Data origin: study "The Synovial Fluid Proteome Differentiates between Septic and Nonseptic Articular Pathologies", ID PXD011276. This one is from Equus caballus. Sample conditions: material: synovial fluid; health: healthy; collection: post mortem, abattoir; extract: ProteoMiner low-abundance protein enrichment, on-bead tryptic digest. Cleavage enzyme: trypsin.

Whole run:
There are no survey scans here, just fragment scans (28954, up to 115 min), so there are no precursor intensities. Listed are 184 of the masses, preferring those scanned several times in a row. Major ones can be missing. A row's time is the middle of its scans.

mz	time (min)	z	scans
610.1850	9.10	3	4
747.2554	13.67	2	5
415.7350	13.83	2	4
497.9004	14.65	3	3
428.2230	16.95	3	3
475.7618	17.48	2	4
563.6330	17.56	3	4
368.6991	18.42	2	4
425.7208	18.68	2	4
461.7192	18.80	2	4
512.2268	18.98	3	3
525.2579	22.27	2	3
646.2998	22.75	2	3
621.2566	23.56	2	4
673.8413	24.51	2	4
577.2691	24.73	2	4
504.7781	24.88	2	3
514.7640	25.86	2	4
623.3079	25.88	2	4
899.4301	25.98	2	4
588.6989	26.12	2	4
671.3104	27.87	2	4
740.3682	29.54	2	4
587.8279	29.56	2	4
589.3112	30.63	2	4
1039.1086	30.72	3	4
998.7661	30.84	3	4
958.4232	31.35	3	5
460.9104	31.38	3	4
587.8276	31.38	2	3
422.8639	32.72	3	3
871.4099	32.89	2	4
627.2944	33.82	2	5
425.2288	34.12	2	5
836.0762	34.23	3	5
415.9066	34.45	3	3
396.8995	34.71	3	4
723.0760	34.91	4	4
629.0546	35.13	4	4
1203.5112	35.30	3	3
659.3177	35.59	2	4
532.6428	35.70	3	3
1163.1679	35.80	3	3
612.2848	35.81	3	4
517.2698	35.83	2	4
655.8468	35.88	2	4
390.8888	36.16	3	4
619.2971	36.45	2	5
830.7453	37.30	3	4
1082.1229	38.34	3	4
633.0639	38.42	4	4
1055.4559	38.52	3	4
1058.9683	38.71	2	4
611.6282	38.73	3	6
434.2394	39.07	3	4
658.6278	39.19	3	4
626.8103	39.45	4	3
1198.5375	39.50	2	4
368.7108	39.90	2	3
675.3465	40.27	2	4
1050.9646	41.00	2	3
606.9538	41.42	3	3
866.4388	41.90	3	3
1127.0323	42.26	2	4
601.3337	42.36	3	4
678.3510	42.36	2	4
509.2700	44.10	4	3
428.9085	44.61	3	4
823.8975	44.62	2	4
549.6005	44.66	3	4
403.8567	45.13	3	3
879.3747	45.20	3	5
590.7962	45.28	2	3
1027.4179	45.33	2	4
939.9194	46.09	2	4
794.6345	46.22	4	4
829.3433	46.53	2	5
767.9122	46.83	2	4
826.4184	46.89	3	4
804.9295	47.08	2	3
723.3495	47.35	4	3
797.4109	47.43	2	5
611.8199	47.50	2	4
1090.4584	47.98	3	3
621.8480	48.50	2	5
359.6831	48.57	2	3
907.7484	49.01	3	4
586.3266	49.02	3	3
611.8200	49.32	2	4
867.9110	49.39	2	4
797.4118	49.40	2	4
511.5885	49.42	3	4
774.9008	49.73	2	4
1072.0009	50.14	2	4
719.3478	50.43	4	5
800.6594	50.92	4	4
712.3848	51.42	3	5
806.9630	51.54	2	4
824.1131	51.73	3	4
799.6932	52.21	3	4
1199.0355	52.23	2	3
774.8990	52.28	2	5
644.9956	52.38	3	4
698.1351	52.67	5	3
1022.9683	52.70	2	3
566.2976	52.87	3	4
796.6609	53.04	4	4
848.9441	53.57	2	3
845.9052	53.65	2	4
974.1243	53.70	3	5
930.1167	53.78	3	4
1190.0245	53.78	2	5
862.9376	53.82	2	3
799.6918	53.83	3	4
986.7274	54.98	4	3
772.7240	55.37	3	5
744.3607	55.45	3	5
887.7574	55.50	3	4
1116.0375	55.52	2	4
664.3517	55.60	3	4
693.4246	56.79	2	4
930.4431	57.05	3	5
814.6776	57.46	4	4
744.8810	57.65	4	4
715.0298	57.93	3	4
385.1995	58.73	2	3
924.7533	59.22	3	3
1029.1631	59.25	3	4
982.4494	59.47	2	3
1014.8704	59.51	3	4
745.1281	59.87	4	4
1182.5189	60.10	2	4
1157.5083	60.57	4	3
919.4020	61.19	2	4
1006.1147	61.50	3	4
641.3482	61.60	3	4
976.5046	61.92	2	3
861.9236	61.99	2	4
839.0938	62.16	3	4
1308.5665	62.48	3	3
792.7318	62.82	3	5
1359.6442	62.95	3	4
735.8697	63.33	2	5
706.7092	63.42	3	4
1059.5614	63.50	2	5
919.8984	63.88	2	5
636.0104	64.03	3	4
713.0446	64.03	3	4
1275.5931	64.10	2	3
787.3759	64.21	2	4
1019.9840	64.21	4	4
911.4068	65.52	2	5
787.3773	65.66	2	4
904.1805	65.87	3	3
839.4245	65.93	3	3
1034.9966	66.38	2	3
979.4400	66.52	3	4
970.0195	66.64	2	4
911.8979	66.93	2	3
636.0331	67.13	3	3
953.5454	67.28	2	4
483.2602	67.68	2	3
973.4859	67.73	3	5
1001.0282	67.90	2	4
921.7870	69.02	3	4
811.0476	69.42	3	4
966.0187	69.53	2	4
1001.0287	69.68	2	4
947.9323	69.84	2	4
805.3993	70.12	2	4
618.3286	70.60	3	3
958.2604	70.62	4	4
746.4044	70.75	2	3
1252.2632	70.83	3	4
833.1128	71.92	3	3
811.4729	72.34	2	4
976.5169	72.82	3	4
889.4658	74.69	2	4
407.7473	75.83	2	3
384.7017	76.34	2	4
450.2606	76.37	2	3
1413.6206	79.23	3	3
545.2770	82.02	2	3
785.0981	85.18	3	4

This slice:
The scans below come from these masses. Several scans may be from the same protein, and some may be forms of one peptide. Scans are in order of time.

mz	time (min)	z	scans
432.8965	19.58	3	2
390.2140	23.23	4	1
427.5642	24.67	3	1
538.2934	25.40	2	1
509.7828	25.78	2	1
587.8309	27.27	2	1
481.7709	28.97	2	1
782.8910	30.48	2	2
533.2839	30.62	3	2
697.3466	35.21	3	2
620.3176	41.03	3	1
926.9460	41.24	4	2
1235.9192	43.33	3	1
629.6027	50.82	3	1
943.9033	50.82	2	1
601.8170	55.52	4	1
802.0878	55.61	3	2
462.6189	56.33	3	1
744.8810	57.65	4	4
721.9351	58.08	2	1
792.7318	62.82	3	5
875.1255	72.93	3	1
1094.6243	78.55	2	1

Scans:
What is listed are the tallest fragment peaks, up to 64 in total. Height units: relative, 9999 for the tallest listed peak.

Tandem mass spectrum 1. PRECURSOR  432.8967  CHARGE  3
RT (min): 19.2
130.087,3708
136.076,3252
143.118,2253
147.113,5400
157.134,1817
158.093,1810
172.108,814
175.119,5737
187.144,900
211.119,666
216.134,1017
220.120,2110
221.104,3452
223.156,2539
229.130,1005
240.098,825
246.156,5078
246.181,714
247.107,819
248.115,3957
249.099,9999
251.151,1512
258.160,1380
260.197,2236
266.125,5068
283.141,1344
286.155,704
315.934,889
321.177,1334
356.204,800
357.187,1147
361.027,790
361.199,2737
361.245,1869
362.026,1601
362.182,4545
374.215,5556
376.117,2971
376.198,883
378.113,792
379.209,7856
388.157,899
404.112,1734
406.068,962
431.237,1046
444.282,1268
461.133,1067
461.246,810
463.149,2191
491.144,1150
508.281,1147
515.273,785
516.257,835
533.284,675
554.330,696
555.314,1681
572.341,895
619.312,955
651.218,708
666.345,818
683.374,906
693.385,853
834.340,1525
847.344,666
Best hit: QHLPGQQM(+15.99)TLK
Posterior probability: 99%
From: Complement C3 (C3, A0A9L0RG95)
Peak labels: b2-NH3 at 249.099, b3 at 379.209, y1 at 147.113, b2 at 266.125, b3-NH3 at 362.182, b2-H2O at 248.115, y1-NH3 at 130.087, b3-H2O at 361.199, HL-CO internal at 223.156, y2 at 260.197, y3 at 361.245, HL internal at 251.151, PGQ internal at 283.141, y4-CH4SO at 444.282, y4 at 508.281, y5-NH3 at 619.312, y5-CH4SO at 572.341, b5-NH3 at 516.257, b5-H2O at 515.273, b5 at 533.284

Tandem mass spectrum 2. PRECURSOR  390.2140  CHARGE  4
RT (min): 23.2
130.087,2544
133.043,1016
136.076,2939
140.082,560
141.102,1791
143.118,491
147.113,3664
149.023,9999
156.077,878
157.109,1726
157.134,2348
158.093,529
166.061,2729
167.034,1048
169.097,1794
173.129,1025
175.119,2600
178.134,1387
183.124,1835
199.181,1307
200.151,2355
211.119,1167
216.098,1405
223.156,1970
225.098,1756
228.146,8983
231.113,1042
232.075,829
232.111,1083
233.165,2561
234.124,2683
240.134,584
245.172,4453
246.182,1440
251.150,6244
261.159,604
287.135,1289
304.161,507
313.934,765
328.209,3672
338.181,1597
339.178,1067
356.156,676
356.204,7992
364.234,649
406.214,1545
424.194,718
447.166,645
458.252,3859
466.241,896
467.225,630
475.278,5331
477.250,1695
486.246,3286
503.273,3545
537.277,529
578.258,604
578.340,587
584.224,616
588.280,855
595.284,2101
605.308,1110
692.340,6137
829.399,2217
Best hit: RAQFILHSQAC(+57.02)VK
Posterior probability: 99%
From: Complement C3 (C3, A0A9L0RG95)
Peak labels: b2 at 228.146, b3 at 356.204, y6 at 692.340, a4 at 475.278, a3 at 328.209, y1 at 147.113, b4 at 503.273, b4-NH3 at 486.246, y1-NH3 at 130.087, a2 at 200.151, y7 at 829.399, y4 at 477.250, LHS internal at 338.181, y3 at 406.214, y2 at 246.182, SQA internal at 287.135, b2-NH3 at 211.119, y5 at 605.308, b3-NH3 at 339.178, imm. C(cam) at 133.043, LHSQ internal at 466.241, y5-NH3 at 588.280, HSQA internal at 424.194, ILH internal at 364.234, SQAC(+57.02) internal at 447.166

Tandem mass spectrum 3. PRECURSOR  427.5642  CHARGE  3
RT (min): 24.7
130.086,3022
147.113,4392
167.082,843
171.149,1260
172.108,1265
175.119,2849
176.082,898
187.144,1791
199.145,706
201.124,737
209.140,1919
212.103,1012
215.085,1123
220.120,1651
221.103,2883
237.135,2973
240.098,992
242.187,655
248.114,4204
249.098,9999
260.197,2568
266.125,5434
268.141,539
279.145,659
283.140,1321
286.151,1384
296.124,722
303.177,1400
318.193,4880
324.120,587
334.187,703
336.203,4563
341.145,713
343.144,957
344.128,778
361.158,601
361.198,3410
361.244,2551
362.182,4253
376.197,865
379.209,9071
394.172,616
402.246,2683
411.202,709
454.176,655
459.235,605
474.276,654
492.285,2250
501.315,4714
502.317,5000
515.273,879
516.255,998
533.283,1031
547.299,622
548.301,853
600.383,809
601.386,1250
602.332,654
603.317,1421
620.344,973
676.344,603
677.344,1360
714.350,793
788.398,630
Against scan 1, this peptide measures about 16.00 Da lighter. Recurring here: scan 1's b2, b3, b5, y1, y2 and y3. Moved by the same mass: scan 1's y4 to 492.285.
Best hit: QHLPGQQMTLK
Posterior probability: 99%
From: Complement C3 (C3, A0A9L0RG95)
Peak labels: b2-NH3 at 249.098, b3 at 379.209, b2 at 266.125, y1 at 147.113, b3-NH3 at 362.182, b2-H2O at 248.114, b3-H2O at 361.198, y1-NH3 at 130.086, y2 at 260.197, y3 at 361.244, y4 at 492.285, y5-NH3 at 603.317, PGQ internal at 283.140, b5 at 533.283, b5-NH3 at 516.255, y5 at 620.344, b5-H2O at 515.273, PGQQ internal at 411.202, y2-H2O at 242.187, y4-H2O at 474.276, y5-H2O at 602.332, y7-NH3 at 788.398, b4-NH3 at 459.235

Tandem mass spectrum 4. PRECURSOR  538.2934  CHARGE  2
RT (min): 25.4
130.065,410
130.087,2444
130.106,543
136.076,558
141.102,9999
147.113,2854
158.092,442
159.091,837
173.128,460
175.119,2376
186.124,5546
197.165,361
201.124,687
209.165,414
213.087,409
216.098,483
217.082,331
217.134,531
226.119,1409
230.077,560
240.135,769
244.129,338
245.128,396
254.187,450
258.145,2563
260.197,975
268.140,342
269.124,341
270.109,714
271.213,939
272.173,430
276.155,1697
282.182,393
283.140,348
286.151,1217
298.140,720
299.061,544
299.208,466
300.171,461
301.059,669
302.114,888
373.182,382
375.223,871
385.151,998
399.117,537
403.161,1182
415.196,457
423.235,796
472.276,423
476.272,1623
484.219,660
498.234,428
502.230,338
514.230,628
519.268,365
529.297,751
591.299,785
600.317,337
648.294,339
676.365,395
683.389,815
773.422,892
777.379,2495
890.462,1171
Best hit: (+57.02)-KIWDTVEK
Posterior probability: 80%
Could also be: K(+57.02)IWDTVEK (10%)
Positional isomers that this scan does not fully resolve.
From: Complement C3 (C3, A0A9L0RG95)
Peak labels for the first candidate: b1 at 186.124, y1 at 147.113, y2-H2O at 258.145, y6 at 777.379, y1-NH3 at 130.087, y2 at 276.155, y4 at 476.272, WDT internal at 403.161, y7 at 890.462, WDT-H2O internal at 385.151, a2 at 271.213, y3 at 375.223, imm. W at 159.091, y5 at 591.299, b2 at 299.208, IWD internal at 415.196, b2-NH3 at 282.182, WDTV internal at 502.230, b4 at 600.317

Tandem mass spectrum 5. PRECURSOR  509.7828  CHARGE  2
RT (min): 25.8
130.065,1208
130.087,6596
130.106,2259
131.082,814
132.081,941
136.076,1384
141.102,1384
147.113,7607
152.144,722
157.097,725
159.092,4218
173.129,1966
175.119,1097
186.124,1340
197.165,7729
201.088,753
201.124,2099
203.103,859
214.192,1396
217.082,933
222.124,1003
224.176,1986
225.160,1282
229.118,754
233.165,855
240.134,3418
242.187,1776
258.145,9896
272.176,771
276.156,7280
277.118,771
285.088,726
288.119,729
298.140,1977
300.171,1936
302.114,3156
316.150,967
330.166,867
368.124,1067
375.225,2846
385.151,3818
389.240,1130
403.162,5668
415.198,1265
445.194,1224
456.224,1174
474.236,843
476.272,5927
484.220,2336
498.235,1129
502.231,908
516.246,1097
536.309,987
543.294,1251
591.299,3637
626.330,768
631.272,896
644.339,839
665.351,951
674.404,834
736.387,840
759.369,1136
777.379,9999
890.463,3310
Best hit: KIWDTVEK
Posterior probability: 99%
From: Complement C3 (C3, A0A9L0RG95)
Peak labels: y6 at 777.379, y2-H2O at 258.145, y1 at 147.113, y2 at 276.156, y1-NH3 at 130.087, y4 at 476.272, WDT internal at 403.162, imm. W at 159.092, WDT-H2O internal at 385.151, y5 at 591.299, y7 at 890.463, WD internal at 302.114, y3 at 375.225, TV internal at 201.124, b2-H2O at 224.176, DTV-H2O internal at 298.140, TV-CO internal at 173.129, IW internal at 300.171, b2 at 242.187, a2 at 214.192, b2-NH3 at 225.160, IWD internal at 415.198, b4 at 543.294, DTVE internal at 445.194, y6-H2O at 759.369, IWDT internal at 516.246, DTV internal at 316.150, DT internal at 217.082, WDTV internal at 502.231, TVE internal at 330.166, b5 at 644.339, IW-CO internal at 272.176, b5-H2O at 626.330, VE internal at 229.118

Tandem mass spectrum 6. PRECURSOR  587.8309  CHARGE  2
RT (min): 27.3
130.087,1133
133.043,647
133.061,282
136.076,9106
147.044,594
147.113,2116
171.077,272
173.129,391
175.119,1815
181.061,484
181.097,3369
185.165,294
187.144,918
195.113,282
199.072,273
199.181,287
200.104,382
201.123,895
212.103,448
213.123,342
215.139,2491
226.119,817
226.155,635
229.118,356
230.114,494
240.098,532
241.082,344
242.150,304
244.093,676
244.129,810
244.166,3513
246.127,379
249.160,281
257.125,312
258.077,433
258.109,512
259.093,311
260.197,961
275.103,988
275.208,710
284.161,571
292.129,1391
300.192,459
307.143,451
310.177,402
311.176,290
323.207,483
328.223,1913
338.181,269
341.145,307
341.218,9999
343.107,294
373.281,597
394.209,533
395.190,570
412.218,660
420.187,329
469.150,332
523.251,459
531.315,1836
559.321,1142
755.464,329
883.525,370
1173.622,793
Best hit: YQQTVTIPPK
Posterior probability: 90%
From: Complement C3 (C3, A0A9L0RG95)
Peak labels: y3 at 341.218, imm. Y at 136.076, y2 at 244.166, TI internal at 215.139, y1 at 147.113, b2 at 292.129, y1-NH3 at 130.087, b2-NH3 at 275.103, TI-CO internal at 187.144, TV internal at 201.123, y2-H2O at 226.155, QT internal at 230.114, y3-H2O at 323.207, QT-H2O internal at 212.103, TV-CO internal at 173.129, y8 at 883.525, b3 at 420.187, y7 at 755.464, QQ internal at 257.125, PP internal at 195.113

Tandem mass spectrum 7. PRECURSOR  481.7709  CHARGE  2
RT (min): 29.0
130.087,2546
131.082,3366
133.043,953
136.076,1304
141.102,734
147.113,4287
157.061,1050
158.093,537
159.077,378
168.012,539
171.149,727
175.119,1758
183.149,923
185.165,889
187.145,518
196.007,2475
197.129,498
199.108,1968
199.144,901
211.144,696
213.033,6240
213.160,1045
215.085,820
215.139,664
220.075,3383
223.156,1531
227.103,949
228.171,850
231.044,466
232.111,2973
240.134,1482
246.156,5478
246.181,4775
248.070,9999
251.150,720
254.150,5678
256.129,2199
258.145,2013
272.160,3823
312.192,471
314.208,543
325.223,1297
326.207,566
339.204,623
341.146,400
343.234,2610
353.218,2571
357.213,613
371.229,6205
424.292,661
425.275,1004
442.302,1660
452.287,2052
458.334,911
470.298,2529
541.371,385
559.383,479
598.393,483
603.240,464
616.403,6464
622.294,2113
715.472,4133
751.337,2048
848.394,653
Best hit: SC(+57.02)VGTLVVK
Posterior probability: 99%
From: Complement C3 (C3, A0A9L0RG95)
Peak labels: b2 at 248.070, y6 at 616.403, VGTL internal at 371.229, GTL-H2O internal at 254.150, y2 at 246.181, y1 at 147.113, y7 at 715.472, GTL internal at 272.160, a2 at 220.075, y1-NH3 at 130.087, VGT internal at 258.145, VGT-H2O internal at 240.134, imm. C(cam) at 133.043, y4 at 458.334, y2-H2O at 228.171, TLV internal at 314.208, y6-H2O at 598.393, y5 at 559.383, y5-H2O at 541.371

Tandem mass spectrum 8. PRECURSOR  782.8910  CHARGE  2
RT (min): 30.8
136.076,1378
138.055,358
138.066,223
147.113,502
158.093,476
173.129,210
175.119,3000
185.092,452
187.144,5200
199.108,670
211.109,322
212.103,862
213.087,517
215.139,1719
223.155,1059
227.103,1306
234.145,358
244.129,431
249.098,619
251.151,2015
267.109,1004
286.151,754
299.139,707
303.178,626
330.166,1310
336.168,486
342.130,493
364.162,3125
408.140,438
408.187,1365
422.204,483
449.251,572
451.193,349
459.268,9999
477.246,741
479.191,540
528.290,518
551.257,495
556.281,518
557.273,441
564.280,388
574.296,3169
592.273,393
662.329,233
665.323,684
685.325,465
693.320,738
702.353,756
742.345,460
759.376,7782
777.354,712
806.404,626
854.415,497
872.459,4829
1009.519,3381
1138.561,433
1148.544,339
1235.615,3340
Best hit: TLDPEHLGQN(+0.98)GVQR
Posterior probability: 99%
From: Complement C3 (C3, A0A9L0RG95)
Peak labels: y4 at 459.268, y7 at 759.376, a2 at 187.144, y8 at 872.459, y9 at 1009.519, y11 at 1235.615, y5 at 574.296, PEH internal at 364.162, y1 at 175.119, HL internal at 251.151, b2 at 215.139, b3 at 330.166, PE internal at 227.103, HL-CO internal at 223.155, EH internal at 267.109, y6 at 702.353, y2-NH3 at 286.151, PEHL internal at 477.246, b6 at 693.320, a6 at 665.323, PE-CO internal at 199.108, y2 at 303.178, b7 at 806.404, EH-H2O internal at 249.098, DPEH internal at 479.191, DP internal at 213.087, DPE internal at 342.130, y1-NH3 at 158.093, y6-NH3 at 685.325, y7-NH3 at 742.345, DP-CO internal at 185.092, y5-NH3 at 557.273, y10 at 1138.561, PEHLGQ internal at 662.329

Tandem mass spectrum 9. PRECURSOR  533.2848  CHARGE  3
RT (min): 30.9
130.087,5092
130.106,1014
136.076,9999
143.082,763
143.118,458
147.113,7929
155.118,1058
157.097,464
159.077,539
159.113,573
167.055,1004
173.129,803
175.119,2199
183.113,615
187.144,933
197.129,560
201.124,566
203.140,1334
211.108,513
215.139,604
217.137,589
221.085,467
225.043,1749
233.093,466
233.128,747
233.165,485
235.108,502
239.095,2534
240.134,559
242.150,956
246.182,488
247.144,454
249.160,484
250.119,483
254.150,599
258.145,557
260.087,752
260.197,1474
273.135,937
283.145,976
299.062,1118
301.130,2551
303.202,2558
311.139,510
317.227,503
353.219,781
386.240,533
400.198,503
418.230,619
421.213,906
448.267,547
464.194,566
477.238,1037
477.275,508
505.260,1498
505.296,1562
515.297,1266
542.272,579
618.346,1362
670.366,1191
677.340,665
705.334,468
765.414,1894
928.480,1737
Best hit: KAAVYHYFISDGVK
Posterior probability: 99%
From: Complement C3 (C3, A0A9L0RG95)
Peak labels: imm. Y at 136.076, y1 at 147.113, y1-NH3 at 130.087, y3 at 303.202, YH internal at 301.130, y7 at 765.414, y8 at 928.480, y5 at 505.260, y6 at 618.346, b5-H2O at 515.297, b6 at 670.366, YF-CO internal at 283.145, AAV internal at 242.150, YH-CO internal at 273.135, IS-CO internal at 173.129, b4-NH3 at 353.219, AA internal at 143.082, SDG internal at 260.087, y4 at 418.230, b2-NH3 at 183.113, b3-NH3 at 254.150, IS internal at 201.124, YHY internal at 464.194, YF internal at 311.139, VYH internal at 400.198, y2 at 246.182, GV internal at 157.097

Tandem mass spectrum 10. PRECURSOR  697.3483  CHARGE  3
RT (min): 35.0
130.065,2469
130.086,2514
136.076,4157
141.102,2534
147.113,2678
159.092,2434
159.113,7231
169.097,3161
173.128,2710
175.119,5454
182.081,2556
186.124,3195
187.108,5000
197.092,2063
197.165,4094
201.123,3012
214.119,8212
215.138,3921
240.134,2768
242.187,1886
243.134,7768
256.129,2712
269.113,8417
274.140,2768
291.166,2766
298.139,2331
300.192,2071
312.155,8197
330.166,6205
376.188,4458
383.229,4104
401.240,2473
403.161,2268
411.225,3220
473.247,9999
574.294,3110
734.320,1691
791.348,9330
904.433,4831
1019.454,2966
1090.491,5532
Best hit: KIWDTVEKADIGC(+57.02)TPGSGR
Posterior probability: 99%
From: Complement C3 (C3, A0A9L0RG95)
Peak labels: y5 at 473.247, y8 at 791.348, TVE-H2O internal at 312.155, TVE internal at 330.166, y11 at 1090.491, y1 at 175.119, y9 at 904.433, y4 at 376.188, y6 at 574.294, y10 at 1019.454, TPG internal at 256.129, imm. W at 159.092, WDT internal at 403.161, b2 at 242.187, y7 at 734.320

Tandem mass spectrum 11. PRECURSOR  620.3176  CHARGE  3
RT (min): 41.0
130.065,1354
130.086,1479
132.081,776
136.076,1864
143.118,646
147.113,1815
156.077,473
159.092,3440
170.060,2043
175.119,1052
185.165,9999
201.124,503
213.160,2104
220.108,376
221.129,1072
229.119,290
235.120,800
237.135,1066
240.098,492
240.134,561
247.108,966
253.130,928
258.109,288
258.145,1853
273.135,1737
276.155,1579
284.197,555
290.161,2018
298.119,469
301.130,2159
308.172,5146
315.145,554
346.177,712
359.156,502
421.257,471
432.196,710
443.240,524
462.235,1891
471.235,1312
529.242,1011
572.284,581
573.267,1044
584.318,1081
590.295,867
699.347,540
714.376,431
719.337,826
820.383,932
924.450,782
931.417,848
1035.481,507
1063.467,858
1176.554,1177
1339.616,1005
Best hit: VIAVHYLDQTEQWEK
Posterior probability: 99%
From: Complement C3 (C3, A0A9L0RG95)
Peak labels: a2 at 185.165, AVH internal at 308.172, imm. W at 159.092, HY internal at 301.130, b2 at 213.160, y3 at 462.235, imm. Y at 136.076, y2-H2O at 258.145, y1 at 147.113, HY-CO internal at 273.135, y2 at 276.155, y1-NH3 at 130.086, y2-NH3++ at 130.065, AVHY internal at 471.235, y9 at 1176.554, VH internal at 237.135, y4-NH3 at 573.267, HYLD internal at 529.242, y10 at 1339.616, y6 at 820.383, y4 at 590.295, y8 at 1063.467, y7-NH3 at 931.417, y5 at 719.337, y4-H2O at 572.284, b3 at 284.197, QW internal at 315.145, LD-CO internal at 201.124, QTE internal at 359.156, EQ-H2O internal at 240.098, IAVH internal at 421.257, LD internal at 229.119, EQ internal at 258.109

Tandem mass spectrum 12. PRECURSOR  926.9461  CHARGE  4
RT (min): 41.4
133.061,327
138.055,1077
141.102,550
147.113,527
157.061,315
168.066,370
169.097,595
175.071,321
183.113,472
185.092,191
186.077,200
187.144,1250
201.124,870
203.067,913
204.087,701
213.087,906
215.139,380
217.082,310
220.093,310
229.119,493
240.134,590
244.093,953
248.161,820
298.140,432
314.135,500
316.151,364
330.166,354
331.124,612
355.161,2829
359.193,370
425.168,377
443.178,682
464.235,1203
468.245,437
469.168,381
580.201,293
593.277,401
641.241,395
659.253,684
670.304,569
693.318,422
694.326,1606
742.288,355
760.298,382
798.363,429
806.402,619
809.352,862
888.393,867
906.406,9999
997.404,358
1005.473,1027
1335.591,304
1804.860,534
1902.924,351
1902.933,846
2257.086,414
Against scan 8, this peptide measures about 2139.99 Da heavier. Recurring here: scan 8's b2, b3, b6 and b7.
Best hit: TLDPEHLGQNGVQREEVPAADLSDQVPDTESETK
Posterior probability: 90%
From: Complement C3 (C3, A0A9L0RG95)
Peak labels: y8 at 906.406, PAAD internal at 355.161, y6 at 694.326, a2 at 187.144, y4 at 464.235, y9 at 1005.473, DQ internal at 244.093, SD internal at 203.067, DP internal at 213.087, LS internal at 201.124, y8-H2O at 888.393, y7 at 809.352, b17 at 1902.933, y2 at 248.161, PDTESE internal at 659.253, PDTE internal at 443.178, b7 at 806.402, SDQ internal at 331.124, PA internal at 169.097, PAA internal at 240.134, PA-CO internal at 141.102, y1 at 147.113, PDT internal at 314.135, LD internal at 229.119, LS-H2O internal at 183.113, PAADL internal at 468.245, DLS-H2O internal at 298.140, b6 at 693.318, b21 at 2257.086, y5 at 593.277, b2 at 215.139, y3-H2O at 359.193, DLS internal at 316.151, b3 at 330.166, SD-CO internal at 175.071, DT internal at 217.082, y12 at 1335.591, DP-CO internal at 185.092

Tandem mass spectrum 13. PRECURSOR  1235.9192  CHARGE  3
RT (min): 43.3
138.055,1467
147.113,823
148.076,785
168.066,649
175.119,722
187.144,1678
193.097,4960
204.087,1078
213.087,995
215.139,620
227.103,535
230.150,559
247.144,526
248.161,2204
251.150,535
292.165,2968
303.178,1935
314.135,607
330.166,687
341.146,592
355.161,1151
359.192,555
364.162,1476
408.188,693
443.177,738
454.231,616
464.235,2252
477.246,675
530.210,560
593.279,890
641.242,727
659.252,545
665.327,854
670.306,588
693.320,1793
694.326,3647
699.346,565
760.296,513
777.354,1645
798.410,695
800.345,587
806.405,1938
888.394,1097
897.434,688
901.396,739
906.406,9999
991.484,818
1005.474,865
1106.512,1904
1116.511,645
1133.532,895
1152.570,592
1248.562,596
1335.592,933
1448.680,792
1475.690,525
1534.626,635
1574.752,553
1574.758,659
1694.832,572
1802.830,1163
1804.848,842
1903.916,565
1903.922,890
Compared with scan 12, this peptide measures about 0.98 Da heavier. The peaks in common include scan 12's y1, y2, y4, y5, y6, y8, y9 and y12. Moved by the same mass: scan 12's b17 to 1903.916.
Best hit: TLDPEHLGQN(+0.98)GVQREEVPAADLSDQVPDTESETK
Posterior probability: 98%
From: Complement C3 (C3, A0A9L0RG95)
Peak labels: y8 at 906.406, y6 at 694.326, y4 at 464.235, y2 at 248.161, b7 at 806.405, b10 at 1106.512, b6 at 693.320, a2 at 187.144, PEH internal at 364.162, y17 at 1802.830, PAAD internal at 355.161, y8-H2O at 888.394, DP internal at 213.087, y12 at 1335.592, y10 at 1133.532, y5 at 593.279, y9 at 1005.474, a6 at 665.327, b16 at 1804.848, y1 at 147.113, b9 at 991.484, y13 at 1448.680, PDTE internal at 443.177, b3 at 330.166, PEHL internal at 477.246, y10-NH3 at 1116.511, b2 at 215.139, PDT internal at 314.135, y11 at 1248.562, b17 at 1903.916, PDTES internal at 530.210, y2-H2O at 230.150, y3-H2O at 359.192, PDTESE internal at 659.252, HL internal at 251.150, PE internal at 227.103

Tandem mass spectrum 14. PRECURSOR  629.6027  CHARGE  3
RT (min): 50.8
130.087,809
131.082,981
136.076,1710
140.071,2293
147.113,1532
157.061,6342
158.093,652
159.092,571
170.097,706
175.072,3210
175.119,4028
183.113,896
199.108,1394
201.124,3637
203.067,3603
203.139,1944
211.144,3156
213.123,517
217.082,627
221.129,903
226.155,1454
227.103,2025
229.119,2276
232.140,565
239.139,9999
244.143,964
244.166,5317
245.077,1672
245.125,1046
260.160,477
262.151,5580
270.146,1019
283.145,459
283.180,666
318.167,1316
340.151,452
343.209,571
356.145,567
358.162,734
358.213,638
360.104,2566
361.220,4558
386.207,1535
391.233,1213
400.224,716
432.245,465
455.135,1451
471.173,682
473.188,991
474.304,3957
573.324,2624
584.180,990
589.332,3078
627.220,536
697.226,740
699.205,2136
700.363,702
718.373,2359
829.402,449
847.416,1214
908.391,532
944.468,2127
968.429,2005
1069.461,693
Best hit: SDLDEDIMPEEDIVSR with an aluminium ion in place of three protons (+23.958 Da) (unlocalised)
Posterior probability: 90%
From: Complement C3 (C3, A0A9L0RG95)
Peak labels: y2 at 262.151, y3 at 361.220, y1 at 175.119, y4 at 474.304, b2 at 203.067, a2 at 175.072, y5 at 589.332, y6 at 718.373, b6 at 699.205, y8 at 944.468, b4 at 455.135, y7 at 847.416, y2-NH3 at 245.125, b5 at 584.180, y2-H2O at 244.143, EDI internal at 358.162, y6-H2O at 700.363, PEED internal at 471.173, y1-NH3 at 158.093, y3-H2O at 343.209, PEE internal at 356.145, EDI-H2O internal at 340.151, y7-H2O at 829.402

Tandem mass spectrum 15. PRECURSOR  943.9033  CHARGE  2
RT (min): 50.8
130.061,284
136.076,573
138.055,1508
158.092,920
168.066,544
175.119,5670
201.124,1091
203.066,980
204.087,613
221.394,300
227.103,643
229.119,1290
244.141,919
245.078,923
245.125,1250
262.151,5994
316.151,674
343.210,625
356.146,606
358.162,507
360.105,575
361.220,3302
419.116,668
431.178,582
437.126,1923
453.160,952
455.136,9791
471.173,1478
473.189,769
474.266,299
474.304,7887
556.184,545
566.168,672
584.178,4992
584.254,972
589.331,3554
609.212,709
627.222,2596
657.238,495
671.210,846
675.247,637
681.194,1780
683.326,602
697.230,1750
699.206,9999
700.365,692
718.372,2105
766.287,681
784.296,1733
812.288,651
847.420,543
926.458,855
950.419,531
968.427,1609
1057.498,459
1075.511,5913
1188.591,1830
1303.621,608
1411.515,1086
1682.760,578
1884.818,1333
The same neutral mass as scan 14, in a different charge state and at about the same time. Recurring here: scan 14's b6, y1, y2, y3, y4, y5, y6 and y7.
Best hit: SDLDEDIMPEEDIVSR + an aluminium ion in place of three protons (+23.958 Da) (site open)
Posterior probability: 90%
From: Complement C3 (C3, A0A9L0RG95)
Peak labels: b6 at 699.206, b4 at 455.136, y4 at 474.304, y2 at 262.151, y9 at 1075.511, y1 at 175.119, b5 at 584.178, y5 at 589.331, y3 at 361.220, y6 at 718.372, b4-H2O at 437.126, y10 at 1188.591, b6-H2O at 681.194, a7 at 784.296, PEED internal at 471.173, DL internal at 229.119, y2-NH3 at 245.125, DL-CO internal at 201.124, b2 at 203.066, PEEDI internal at 584.254, ED internal at 245.078, y1-NH3 at 158.092, y2-H2O at 244.141, y8-H2O at 926.458, a6 at 671.210, y6-H2O at 700.365, b3 at 316.151, b5-H2O at 566.168, b7 at 812.288, PE internal at 227.103, y3-H2O at 343.210, y11 at 1303.621, PEE internal at 356.146, PEEDIV internal at 683.326, a5 at 556.184, y7 at 847.420, EDI internal at 358.162, y9-H2O at 1057.498

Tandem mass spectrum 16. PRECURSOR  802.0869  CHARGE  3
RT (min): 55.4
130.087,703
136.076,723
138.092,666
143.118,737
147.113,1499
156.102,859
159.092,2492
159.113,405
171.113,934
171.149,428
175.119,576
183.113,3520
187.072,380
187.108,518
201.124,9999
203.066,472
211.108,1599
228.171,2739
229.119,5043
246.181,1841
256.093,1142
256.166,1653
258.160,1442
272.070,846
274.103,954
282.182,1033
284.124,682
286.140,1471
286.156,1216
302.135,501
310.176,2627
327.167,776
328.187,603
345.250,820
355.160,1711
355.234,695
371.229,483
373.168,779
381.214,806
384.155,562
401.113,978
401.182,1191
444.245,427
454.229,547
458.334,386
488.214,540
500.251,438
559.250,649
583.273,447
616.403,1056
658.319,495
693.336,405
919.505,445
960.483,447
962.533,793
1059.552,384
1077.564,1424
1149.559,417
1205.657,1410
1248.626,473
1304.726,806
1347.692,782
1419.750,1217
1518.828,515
Relative to scan 7, this peptide measures about 1441.71 Da heavier. Recurring here: scan 7's y1, y2, y4 and y6.
Best hit: EVVADSVWVDVKDSC(+57.02)VGTLVVK
Posterior probability: 99%
From: Complement C3 (C3, A0A9L0RG95)
Peak labels: a2 at 201.124, b2 at 229.119, y2-H2O at 228.171, b3-H2O at 310.176, imm. W at 159.092, y2 at 246.181, b2-H2O at 211.108, y1 at 147.113, VAD internal at 286.140, VW-CO internal at 258.160, y10 at 1077.564, y11 at 1205.657, y13 at 1419.750, VW internal at 286.156, WVD internal at 401.182, ADS-H2O internal at 256.093, y6 at 616.403, ADS internal at 274.103, VA internal at 171.113, y3 at 345.250, y12 at 1304.726, b4-H2O at 381.214, y9 at 962.533, VA-CO internal at 143.118, y1-NH3 at 130.087, DSV-H2O internal at 284.124, b3 at 328.187, DSVW internal at 488.214, SV internal at 187.108, y14 at 1518.828, DSV internal at 302.135, VGTL internal at 371.229, DS internal at 203.066, b6-H2O at 583.273, VWVD internal at 500.251, SV-CO internal at 159.113, y4 at 458.334, y10-H2O at 1059.552, AD internal at 187.072

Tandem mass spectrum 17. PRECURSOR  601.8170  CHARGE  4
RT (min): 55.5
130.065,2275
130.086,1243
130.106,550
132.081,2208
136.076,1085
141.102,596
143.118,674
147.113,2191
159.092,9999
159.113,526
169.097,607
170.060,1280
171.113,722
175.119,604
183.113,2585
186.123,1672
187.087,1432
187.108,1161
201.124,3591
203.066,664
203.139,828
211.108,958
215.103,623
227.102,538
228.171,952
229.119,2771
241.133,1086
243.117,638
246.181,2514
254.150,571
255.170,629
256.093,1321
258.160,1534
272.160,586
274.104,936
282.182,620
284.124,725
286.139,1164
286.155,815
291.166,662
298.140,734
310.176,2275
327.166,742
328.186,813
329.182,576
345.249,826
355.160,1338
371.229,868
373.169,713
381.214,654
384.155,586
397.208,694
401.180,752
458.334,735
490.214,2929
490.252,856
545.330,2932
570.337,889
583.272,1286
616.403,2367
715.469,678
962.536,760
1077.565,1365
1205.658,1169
Same neutral mass as scan 16, in a different charge state and at about the same time. The peaks in common include scan 16's y1, y2, y3, y4, y6, y9, y10 and y11.
Best hit: EVVADSVWVDVKDSC(+57.02)VGTLVVK
Posterior probability: 99%
From: Complement C3 (C3, A0A9L0RG95)
Peak labels: imm. W at 159.092, a2 at 201.124, b2 at 229.119, y2 at 246.181, y6 at 616.403, b3-H2O at 310.176, y1 at 147.113, VW-CO internal at 258.160, y10 at 1077.565, ADS-H2O internal at 256.093, b6-H2O at 583.272, y1-NH3 at 130.086, y11 at 1205.658, VAD internal at 286.139, SV internal at 187.108, b2-H2O at 211.108, y2-H2O at 228.171, ADS internal at 274.104, VGTL internal at 371.229, y3 at 345.249, VW internal at 286.155, b3 at 328.186, y9 at 962.536, WVD internal at 401.180, y4 at 458.334, VA internal at 171.113, VADS internal at 373.169, y7 at 715.469, VA-CO internal at 143.118, DS internal at 203.066, b4-H2O at 381.214, VD internal at 215.103, SV-H2O internal at 169.097, GTL internal at 272.160, GTL-H2O internal at 254.150, SV-CO internal at 159.113

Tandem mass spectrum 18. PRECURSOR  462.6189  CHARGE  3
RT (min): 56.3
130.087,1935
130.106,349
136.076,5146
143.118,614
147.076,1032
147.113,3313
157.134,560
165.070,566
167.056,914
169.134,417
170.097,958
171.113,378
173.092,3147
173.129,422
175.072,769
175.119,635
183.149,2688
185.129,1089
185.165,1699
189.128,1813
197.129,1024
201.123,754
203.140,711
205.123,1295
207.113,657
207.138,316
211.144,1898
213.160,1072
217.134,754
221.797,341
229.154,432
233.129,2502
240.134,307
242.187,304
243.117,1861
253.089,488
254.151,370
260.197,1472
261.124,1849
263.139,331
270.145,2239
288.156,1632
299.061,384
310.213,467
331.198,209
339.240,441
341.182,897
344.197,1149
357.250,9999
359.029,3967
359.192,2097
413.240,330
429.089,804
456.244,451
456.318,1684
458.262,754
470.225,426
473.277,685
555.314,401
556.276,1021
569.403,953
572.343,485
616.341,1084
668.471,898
Best hit: SSLAVPYVIVPLK
Posterior probability: 99%
From: Complement C3 (C3, A0A9L0RG95)
Peak labels: y3 at 357.250, imm. Y at 136.076, y1 at 147.113, PL-CO internal at 183.149, PY-CO internal at 233.129, b3-H2O at 270.145, b4 at 359.192, y1-NH3 at 130.087, PL internal at 211.144, PY internal at 261.124, VI-CO internal at 185.165, y4 at 456.318, b3 at 288.156, y2 at 260.197, LA internal at 185.129, VI internal at 213.160, a2 at 147.076, VP internal at 197.129, y5 at 569.403, y6 at 668.471, b4-H2O at 341.182, b2 at 175.072, SL internal at 201.123, b5 at 458.262, PYVI internal at 473.277, AV-CO internal at 143.118, LA-CO internal at 157.134, PYVIV internal at 572.343, IVP internal at 310.213, y3-H2O at 339.240, SL-CO internal at 173.129, VP-CO internal at 169.134, b6 at 555.314, AV internal at 171.113, YV internal at 263.139, y2-H2O at 242.187, a4 at 331.198

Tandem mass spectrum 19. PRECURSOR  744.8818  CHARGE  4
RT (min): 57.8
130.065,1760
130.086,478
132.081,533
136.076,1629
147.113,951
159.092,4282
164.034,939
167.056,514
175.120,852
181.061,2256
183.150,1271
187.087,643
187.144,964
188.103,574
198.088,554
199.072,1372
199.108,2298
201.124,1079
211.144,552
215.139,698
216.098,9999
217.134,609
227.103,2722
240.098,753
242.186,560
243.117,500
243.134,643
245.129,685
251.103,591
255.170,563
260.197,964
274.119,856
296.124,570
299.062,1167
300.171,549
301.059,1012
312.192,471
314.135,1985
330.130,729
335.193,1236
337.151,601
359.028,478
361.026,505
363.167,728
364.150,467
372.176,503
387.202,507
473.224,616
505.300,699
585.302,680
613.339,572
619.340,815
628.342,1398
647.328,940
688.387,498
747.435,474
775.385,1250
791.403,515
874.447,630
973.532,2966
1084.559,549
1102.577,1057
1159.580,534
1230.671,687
Best hit: SQFPESWLWTIEELKEPEKNGISTK
Posterior probability: 90%
From: Complement C3 (C3, A0A9L0RG95)
Peak labels: b2 at 216.098, y9 at 973.532, PES internal at 314.135, b2-NH3 at 199.072, y3 at 335.193, y10 at 1102.577, y1 at 147.113, y6 at 619.340, b3 at 363.167, y5 at 505.300, y11 at 1230.671, TIEE internal at 473.224, a2 at 188.103, PES-H2O internal at 296.124, b2-H2O at 198.088, y10-H2O at 1084.559, SWL internal at 387.202, IEE internal at 372.176, y1-NH3 at 130.086, y7 at 747.435

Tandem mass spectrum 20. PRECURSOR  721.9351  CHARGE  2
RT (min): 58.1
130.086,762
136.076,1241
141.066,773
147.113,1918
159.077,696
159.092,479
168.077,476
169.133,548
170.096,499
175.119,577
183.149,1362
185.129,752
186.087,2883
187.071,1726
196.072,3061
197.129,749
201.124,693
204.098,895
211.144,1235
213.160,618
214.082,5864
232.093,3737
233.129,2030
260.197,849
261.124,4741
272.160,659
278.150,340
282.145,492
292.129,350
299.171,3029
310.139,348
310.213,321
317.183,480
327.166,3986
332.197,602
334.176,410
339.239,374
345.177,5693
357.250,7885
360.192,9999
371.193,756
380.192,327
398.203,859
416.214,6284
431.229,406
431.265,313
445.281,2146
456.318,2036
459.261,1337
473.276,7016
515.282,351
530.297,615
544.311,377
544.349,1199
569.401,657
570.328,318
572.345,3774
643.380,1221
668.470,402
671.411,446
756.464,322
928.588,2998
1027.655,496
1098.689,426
Relative to scan 18, the neutral mass is about 57.02 Da heavier. The peaks in common include that scan's y1, y2, y3, y4, y5 and y6. Moved by the same mass: scan 18's b2 to 232.093, b3 to 345.177, b4 to 416.214, b5 to 515.282.
Best hit: (+57.02)-SSLAVPYVIVPLK
Posterior probability: 75%
From: Complement C3 (C3, A0A9L0RG95), if the peptide is right
Peak labels: VPY internal at 360.192, y3 at 357.250, PYVI internal at 473.276, b4 at 416.214, b2-H2O at 214.082, b3 at 345.177, PY internal at 261.124, b3-H2O at 327.166, PYVIV internal at 572.345, b2 at 232.093, y8 at 928.588, y4 at 456.318, PY-CO internal at 233.129, y1 at 147.113, PL-CO internal at 183.149, VPYV internal at 459.261, imm. Y at 136.076, PL internal at 211.144, a2 at 204.098, b4-H2O at 398.203, y2 at 260.197, y1-NH3 at 130.086, LA internal at 185.129, VP internal at 197.129, SL internal at 201.124, SLA internal at 272.160, y5 at 569.401, VI internal at 213.160, VP-CO internal at 169.133, y9 at 1027.655, a3 at 317.183, y10 at 1098.689, AVPY internal at 431.229, y6 at 668.470, y3-H2O at 339.239, b5 at 515.282, IVP internal at 310.213

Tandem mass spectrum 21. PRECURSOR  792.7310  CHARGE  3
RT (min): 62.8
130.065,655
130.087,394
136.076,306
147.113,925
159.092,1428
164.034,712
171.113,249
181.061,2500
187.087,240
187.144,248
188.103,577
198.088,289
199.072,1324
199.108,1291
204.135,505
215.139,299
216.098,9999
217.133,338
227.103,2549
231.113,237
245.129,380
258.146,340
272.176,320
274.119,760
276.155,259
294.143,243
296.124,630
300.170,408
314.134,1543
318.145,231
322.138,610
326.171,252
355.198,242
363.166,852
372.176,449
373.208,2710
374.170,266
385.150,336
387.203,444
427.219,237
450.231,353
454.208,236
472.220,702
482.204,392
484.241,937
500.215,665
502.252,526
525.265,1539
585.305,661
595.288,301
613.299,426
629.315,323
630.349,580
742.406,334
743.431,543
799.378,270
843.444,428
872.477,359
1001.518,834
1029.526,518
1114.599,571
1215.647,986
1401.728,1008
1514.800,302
Relative to scan 19, this peptide measures about 600.33 Da lighter. The peaks in common include scan 19's b2, b3 and y1. Shifted by that mass: scan 19's y9 to 373.208 (y3 here), y10 to 502.252 (y4 here), y11 to 630.349 (y5 here).
Best hit: SQFPESWLWTIEELKEPEK
Posterior probability: 99%
From: Complement C3 (C3, A0A9L0RG95)
Peak labels: b2 at 216.098, y3 at 373.208, PE internal at 227.103, PES internal at 314.134, imm. W at 159.092, b2-NH3 at 199.072, PE-CO internal at 199.108, y11 at 1401.728, y10 at 1215.647, y4-H2O at 484.241, y1 at 147.113, b3 at 363.166, y8 at 1001.518, SW internal at 274.119, PESW internal at 500.215, PES-H2O internal at 296.124, y5 at 630.349, a2 at 188.103, y9 at 1114.599, y6 at 743.431, y4 at 502.252, IEE internal at 372.176, SWL internal at 387.203, PESWL internal at 613.299, WL internal at 300.170, y1-NH3 at 130.087, FP internal at 245.129, y7 at 872.477, y2-H2O at 258.146, FP-CO internal at 217.133, WL-CO internal at 272.176, y12 at 1514.800, TI internal at 215.139, b2-H2O at 198.088, PESWLW internal at 799.378, FPE internal at 374.170, y2 at 276.155, TI-CO internal at 187.144, y3-H2O at 355.198

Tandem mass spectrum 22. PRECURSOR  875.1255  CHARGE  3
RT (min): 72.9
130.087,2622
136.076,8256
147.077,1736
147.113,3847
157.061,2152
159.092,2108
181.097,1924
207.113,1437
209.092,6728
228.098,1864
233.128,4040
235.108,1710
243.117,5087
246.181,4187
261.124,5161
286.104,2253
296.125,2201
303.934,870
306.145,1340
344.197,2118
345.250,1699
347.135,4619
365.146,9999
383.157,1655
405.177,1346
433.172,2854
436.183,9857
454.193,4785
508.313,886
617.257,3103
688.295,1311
Best hit: (-17.03)-QPSSAYAAFLSRPPSTWLTAYVVK
Posterior probability: 90%
From: Complement C3 (C3, A0A9L0RG95)
Peak labels: b4-H2O at 365.146, b5-H2O at 436.183, imm. Y at 136.076, b2 at 209.092, b5 at 454.193, y2 at 246.181, y1 at 147.113, b6 at 617.257, y1-NH3 at 130.087, b3 at 296.125, imm. W at 159.092, a2 at 181.097, AY internal at 235.108, y3 at 345.250, b4 at 383.157, AY-CO internal at 207.113, AYA internal at 306.145, b7 at 688.295, y4 at 508.313

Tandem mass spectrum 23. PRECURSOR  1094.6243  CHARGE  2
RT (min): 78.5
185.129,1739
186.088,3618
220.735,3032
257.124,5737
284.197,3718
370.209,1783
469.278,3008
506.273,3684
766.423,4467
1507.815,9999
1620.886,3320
Best hit: GQALVVLPLTITTDFIPSFR
Posterior probability: 90%
From: Complement C3 (C3, A0A9L0RG95)
Peak labels: y13 at 1507.815, b3 at 257.124, y6 at 766.423, ALV internal at 284.197, y4 at 506.273, b2 at 186.088, b5 at 469.278, b4 at 370.209, AL internal at 185.129

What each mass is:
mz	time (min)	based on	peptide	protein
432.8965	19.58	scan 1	QHLPGQQM(+15.99)TLK	Complement C3 (A0A9L0RG95)
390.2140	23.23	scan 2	RAQFILHSQAC(+57.02)VK	Complement C3 (A0A9L0RG95)
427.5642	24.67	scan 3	QHLPGQQMTLK	Complement C3 (A0A9L0RG95)
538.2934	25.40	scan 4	(+57.02)-KIWDTVEK (site uncertain)	Complement C3 (A0A9L0RG95)
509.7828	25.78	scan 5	KIWDTVEK	Complement C3 (A0A9L0RG95)
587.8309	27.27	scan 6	YQQTVTIPPK	Complement C3 (A0A9L0RG95)
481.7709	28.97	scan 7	SC(+57.02)VGTLVVK	Complement C3 (A0A9L0RG95)
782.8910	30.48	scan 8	TLDPEHLGQN(+0.98)GVQR	Complement C3 (A0A9L0RG95)
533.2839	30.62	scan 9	KAAVYHYFISDGVK	Complement C3 (A0A9L0RG95)
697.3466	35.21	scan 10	KIWDTVEKADIGC(+57.02)TPGSGR	Complement C3 (A0A9L0RG95)
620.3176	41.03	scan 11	VIAVHYLDQTEQWEK	Complement C3 (A0A9L0RG95)
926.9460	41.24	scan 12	TLDPEHLGQNGVQREEVPAADLSDQVPDTESETK	Complement C3 (A0A9L0RG95)
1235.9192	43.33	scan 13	TLDPEHLGQN(+0.98)GVQREEVPAADLSDQVPDTESETK	Complement C3 (A0A9L0RG95)
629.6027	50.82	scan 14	SDLDEDIMPEEDIVSR + an aluminium ion in place of three protons (+23.958 Da) (site open)	Complement C3 (A0A9L0RG95)
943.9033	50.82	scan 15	SDLDEDIMPEEDIVSR and an aluminium ion in place of three protons (+23.958 Da), position not fixed by the fragments	Complement C3 (A0A9L0RG95)
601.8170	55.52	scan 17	EVVADSVWVDVKDSC(+57.02)VGTLVVK	Complement C3 (A0A9L0RG95)
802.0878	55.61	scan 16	EVVADSVWVDVKDSC(+57.02)VGTLVVK	Complement C3 (A0A9L0RG95)
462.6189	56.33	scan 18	SSLAVPYVIVPLK	Complement C3 (A0A9L0RG95)
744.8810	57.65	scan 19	SQFPESWLWTIEELKEPEKNGISTK	Complement C3 (A0A9L0RG95)
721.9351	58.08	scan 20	(+57.02)-SSLAVPYVIVPLK (uncertain)	Complement C3 (A0A9L0RG95), if the peptide is right
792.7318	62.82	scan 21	SQFPESWLWTIEELKEPEK	Complement C3 (A0A9L0RG95)
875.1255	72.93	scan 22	(-17.03)-QPSSAYAAFLSRPPSTWLTAYVVK	Complement C3 (A0A9L0RG95)
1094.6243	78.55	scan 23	GQALVVLPLTITTDFIPSFR	Complement C3 (A0A9L0RG95)

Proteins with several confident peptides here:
- Scans 1, 2, 3, 4, 5, 6, 7, 8, 9, 10, 11, 12, 13, 14, 15, 16, 17, 18, 19, 21, 22 and 23: 17 peptides of Complement C3 (C3, A0A9L0RG95). These scans cover residues 583-602, 617-638, 646-656, 687-705, 783-795, 822-862, 955-977, 986-999, 1019-1052, 1095-1109 and 1134-1157 of its 1736 residues. Scan 20 may belong here too.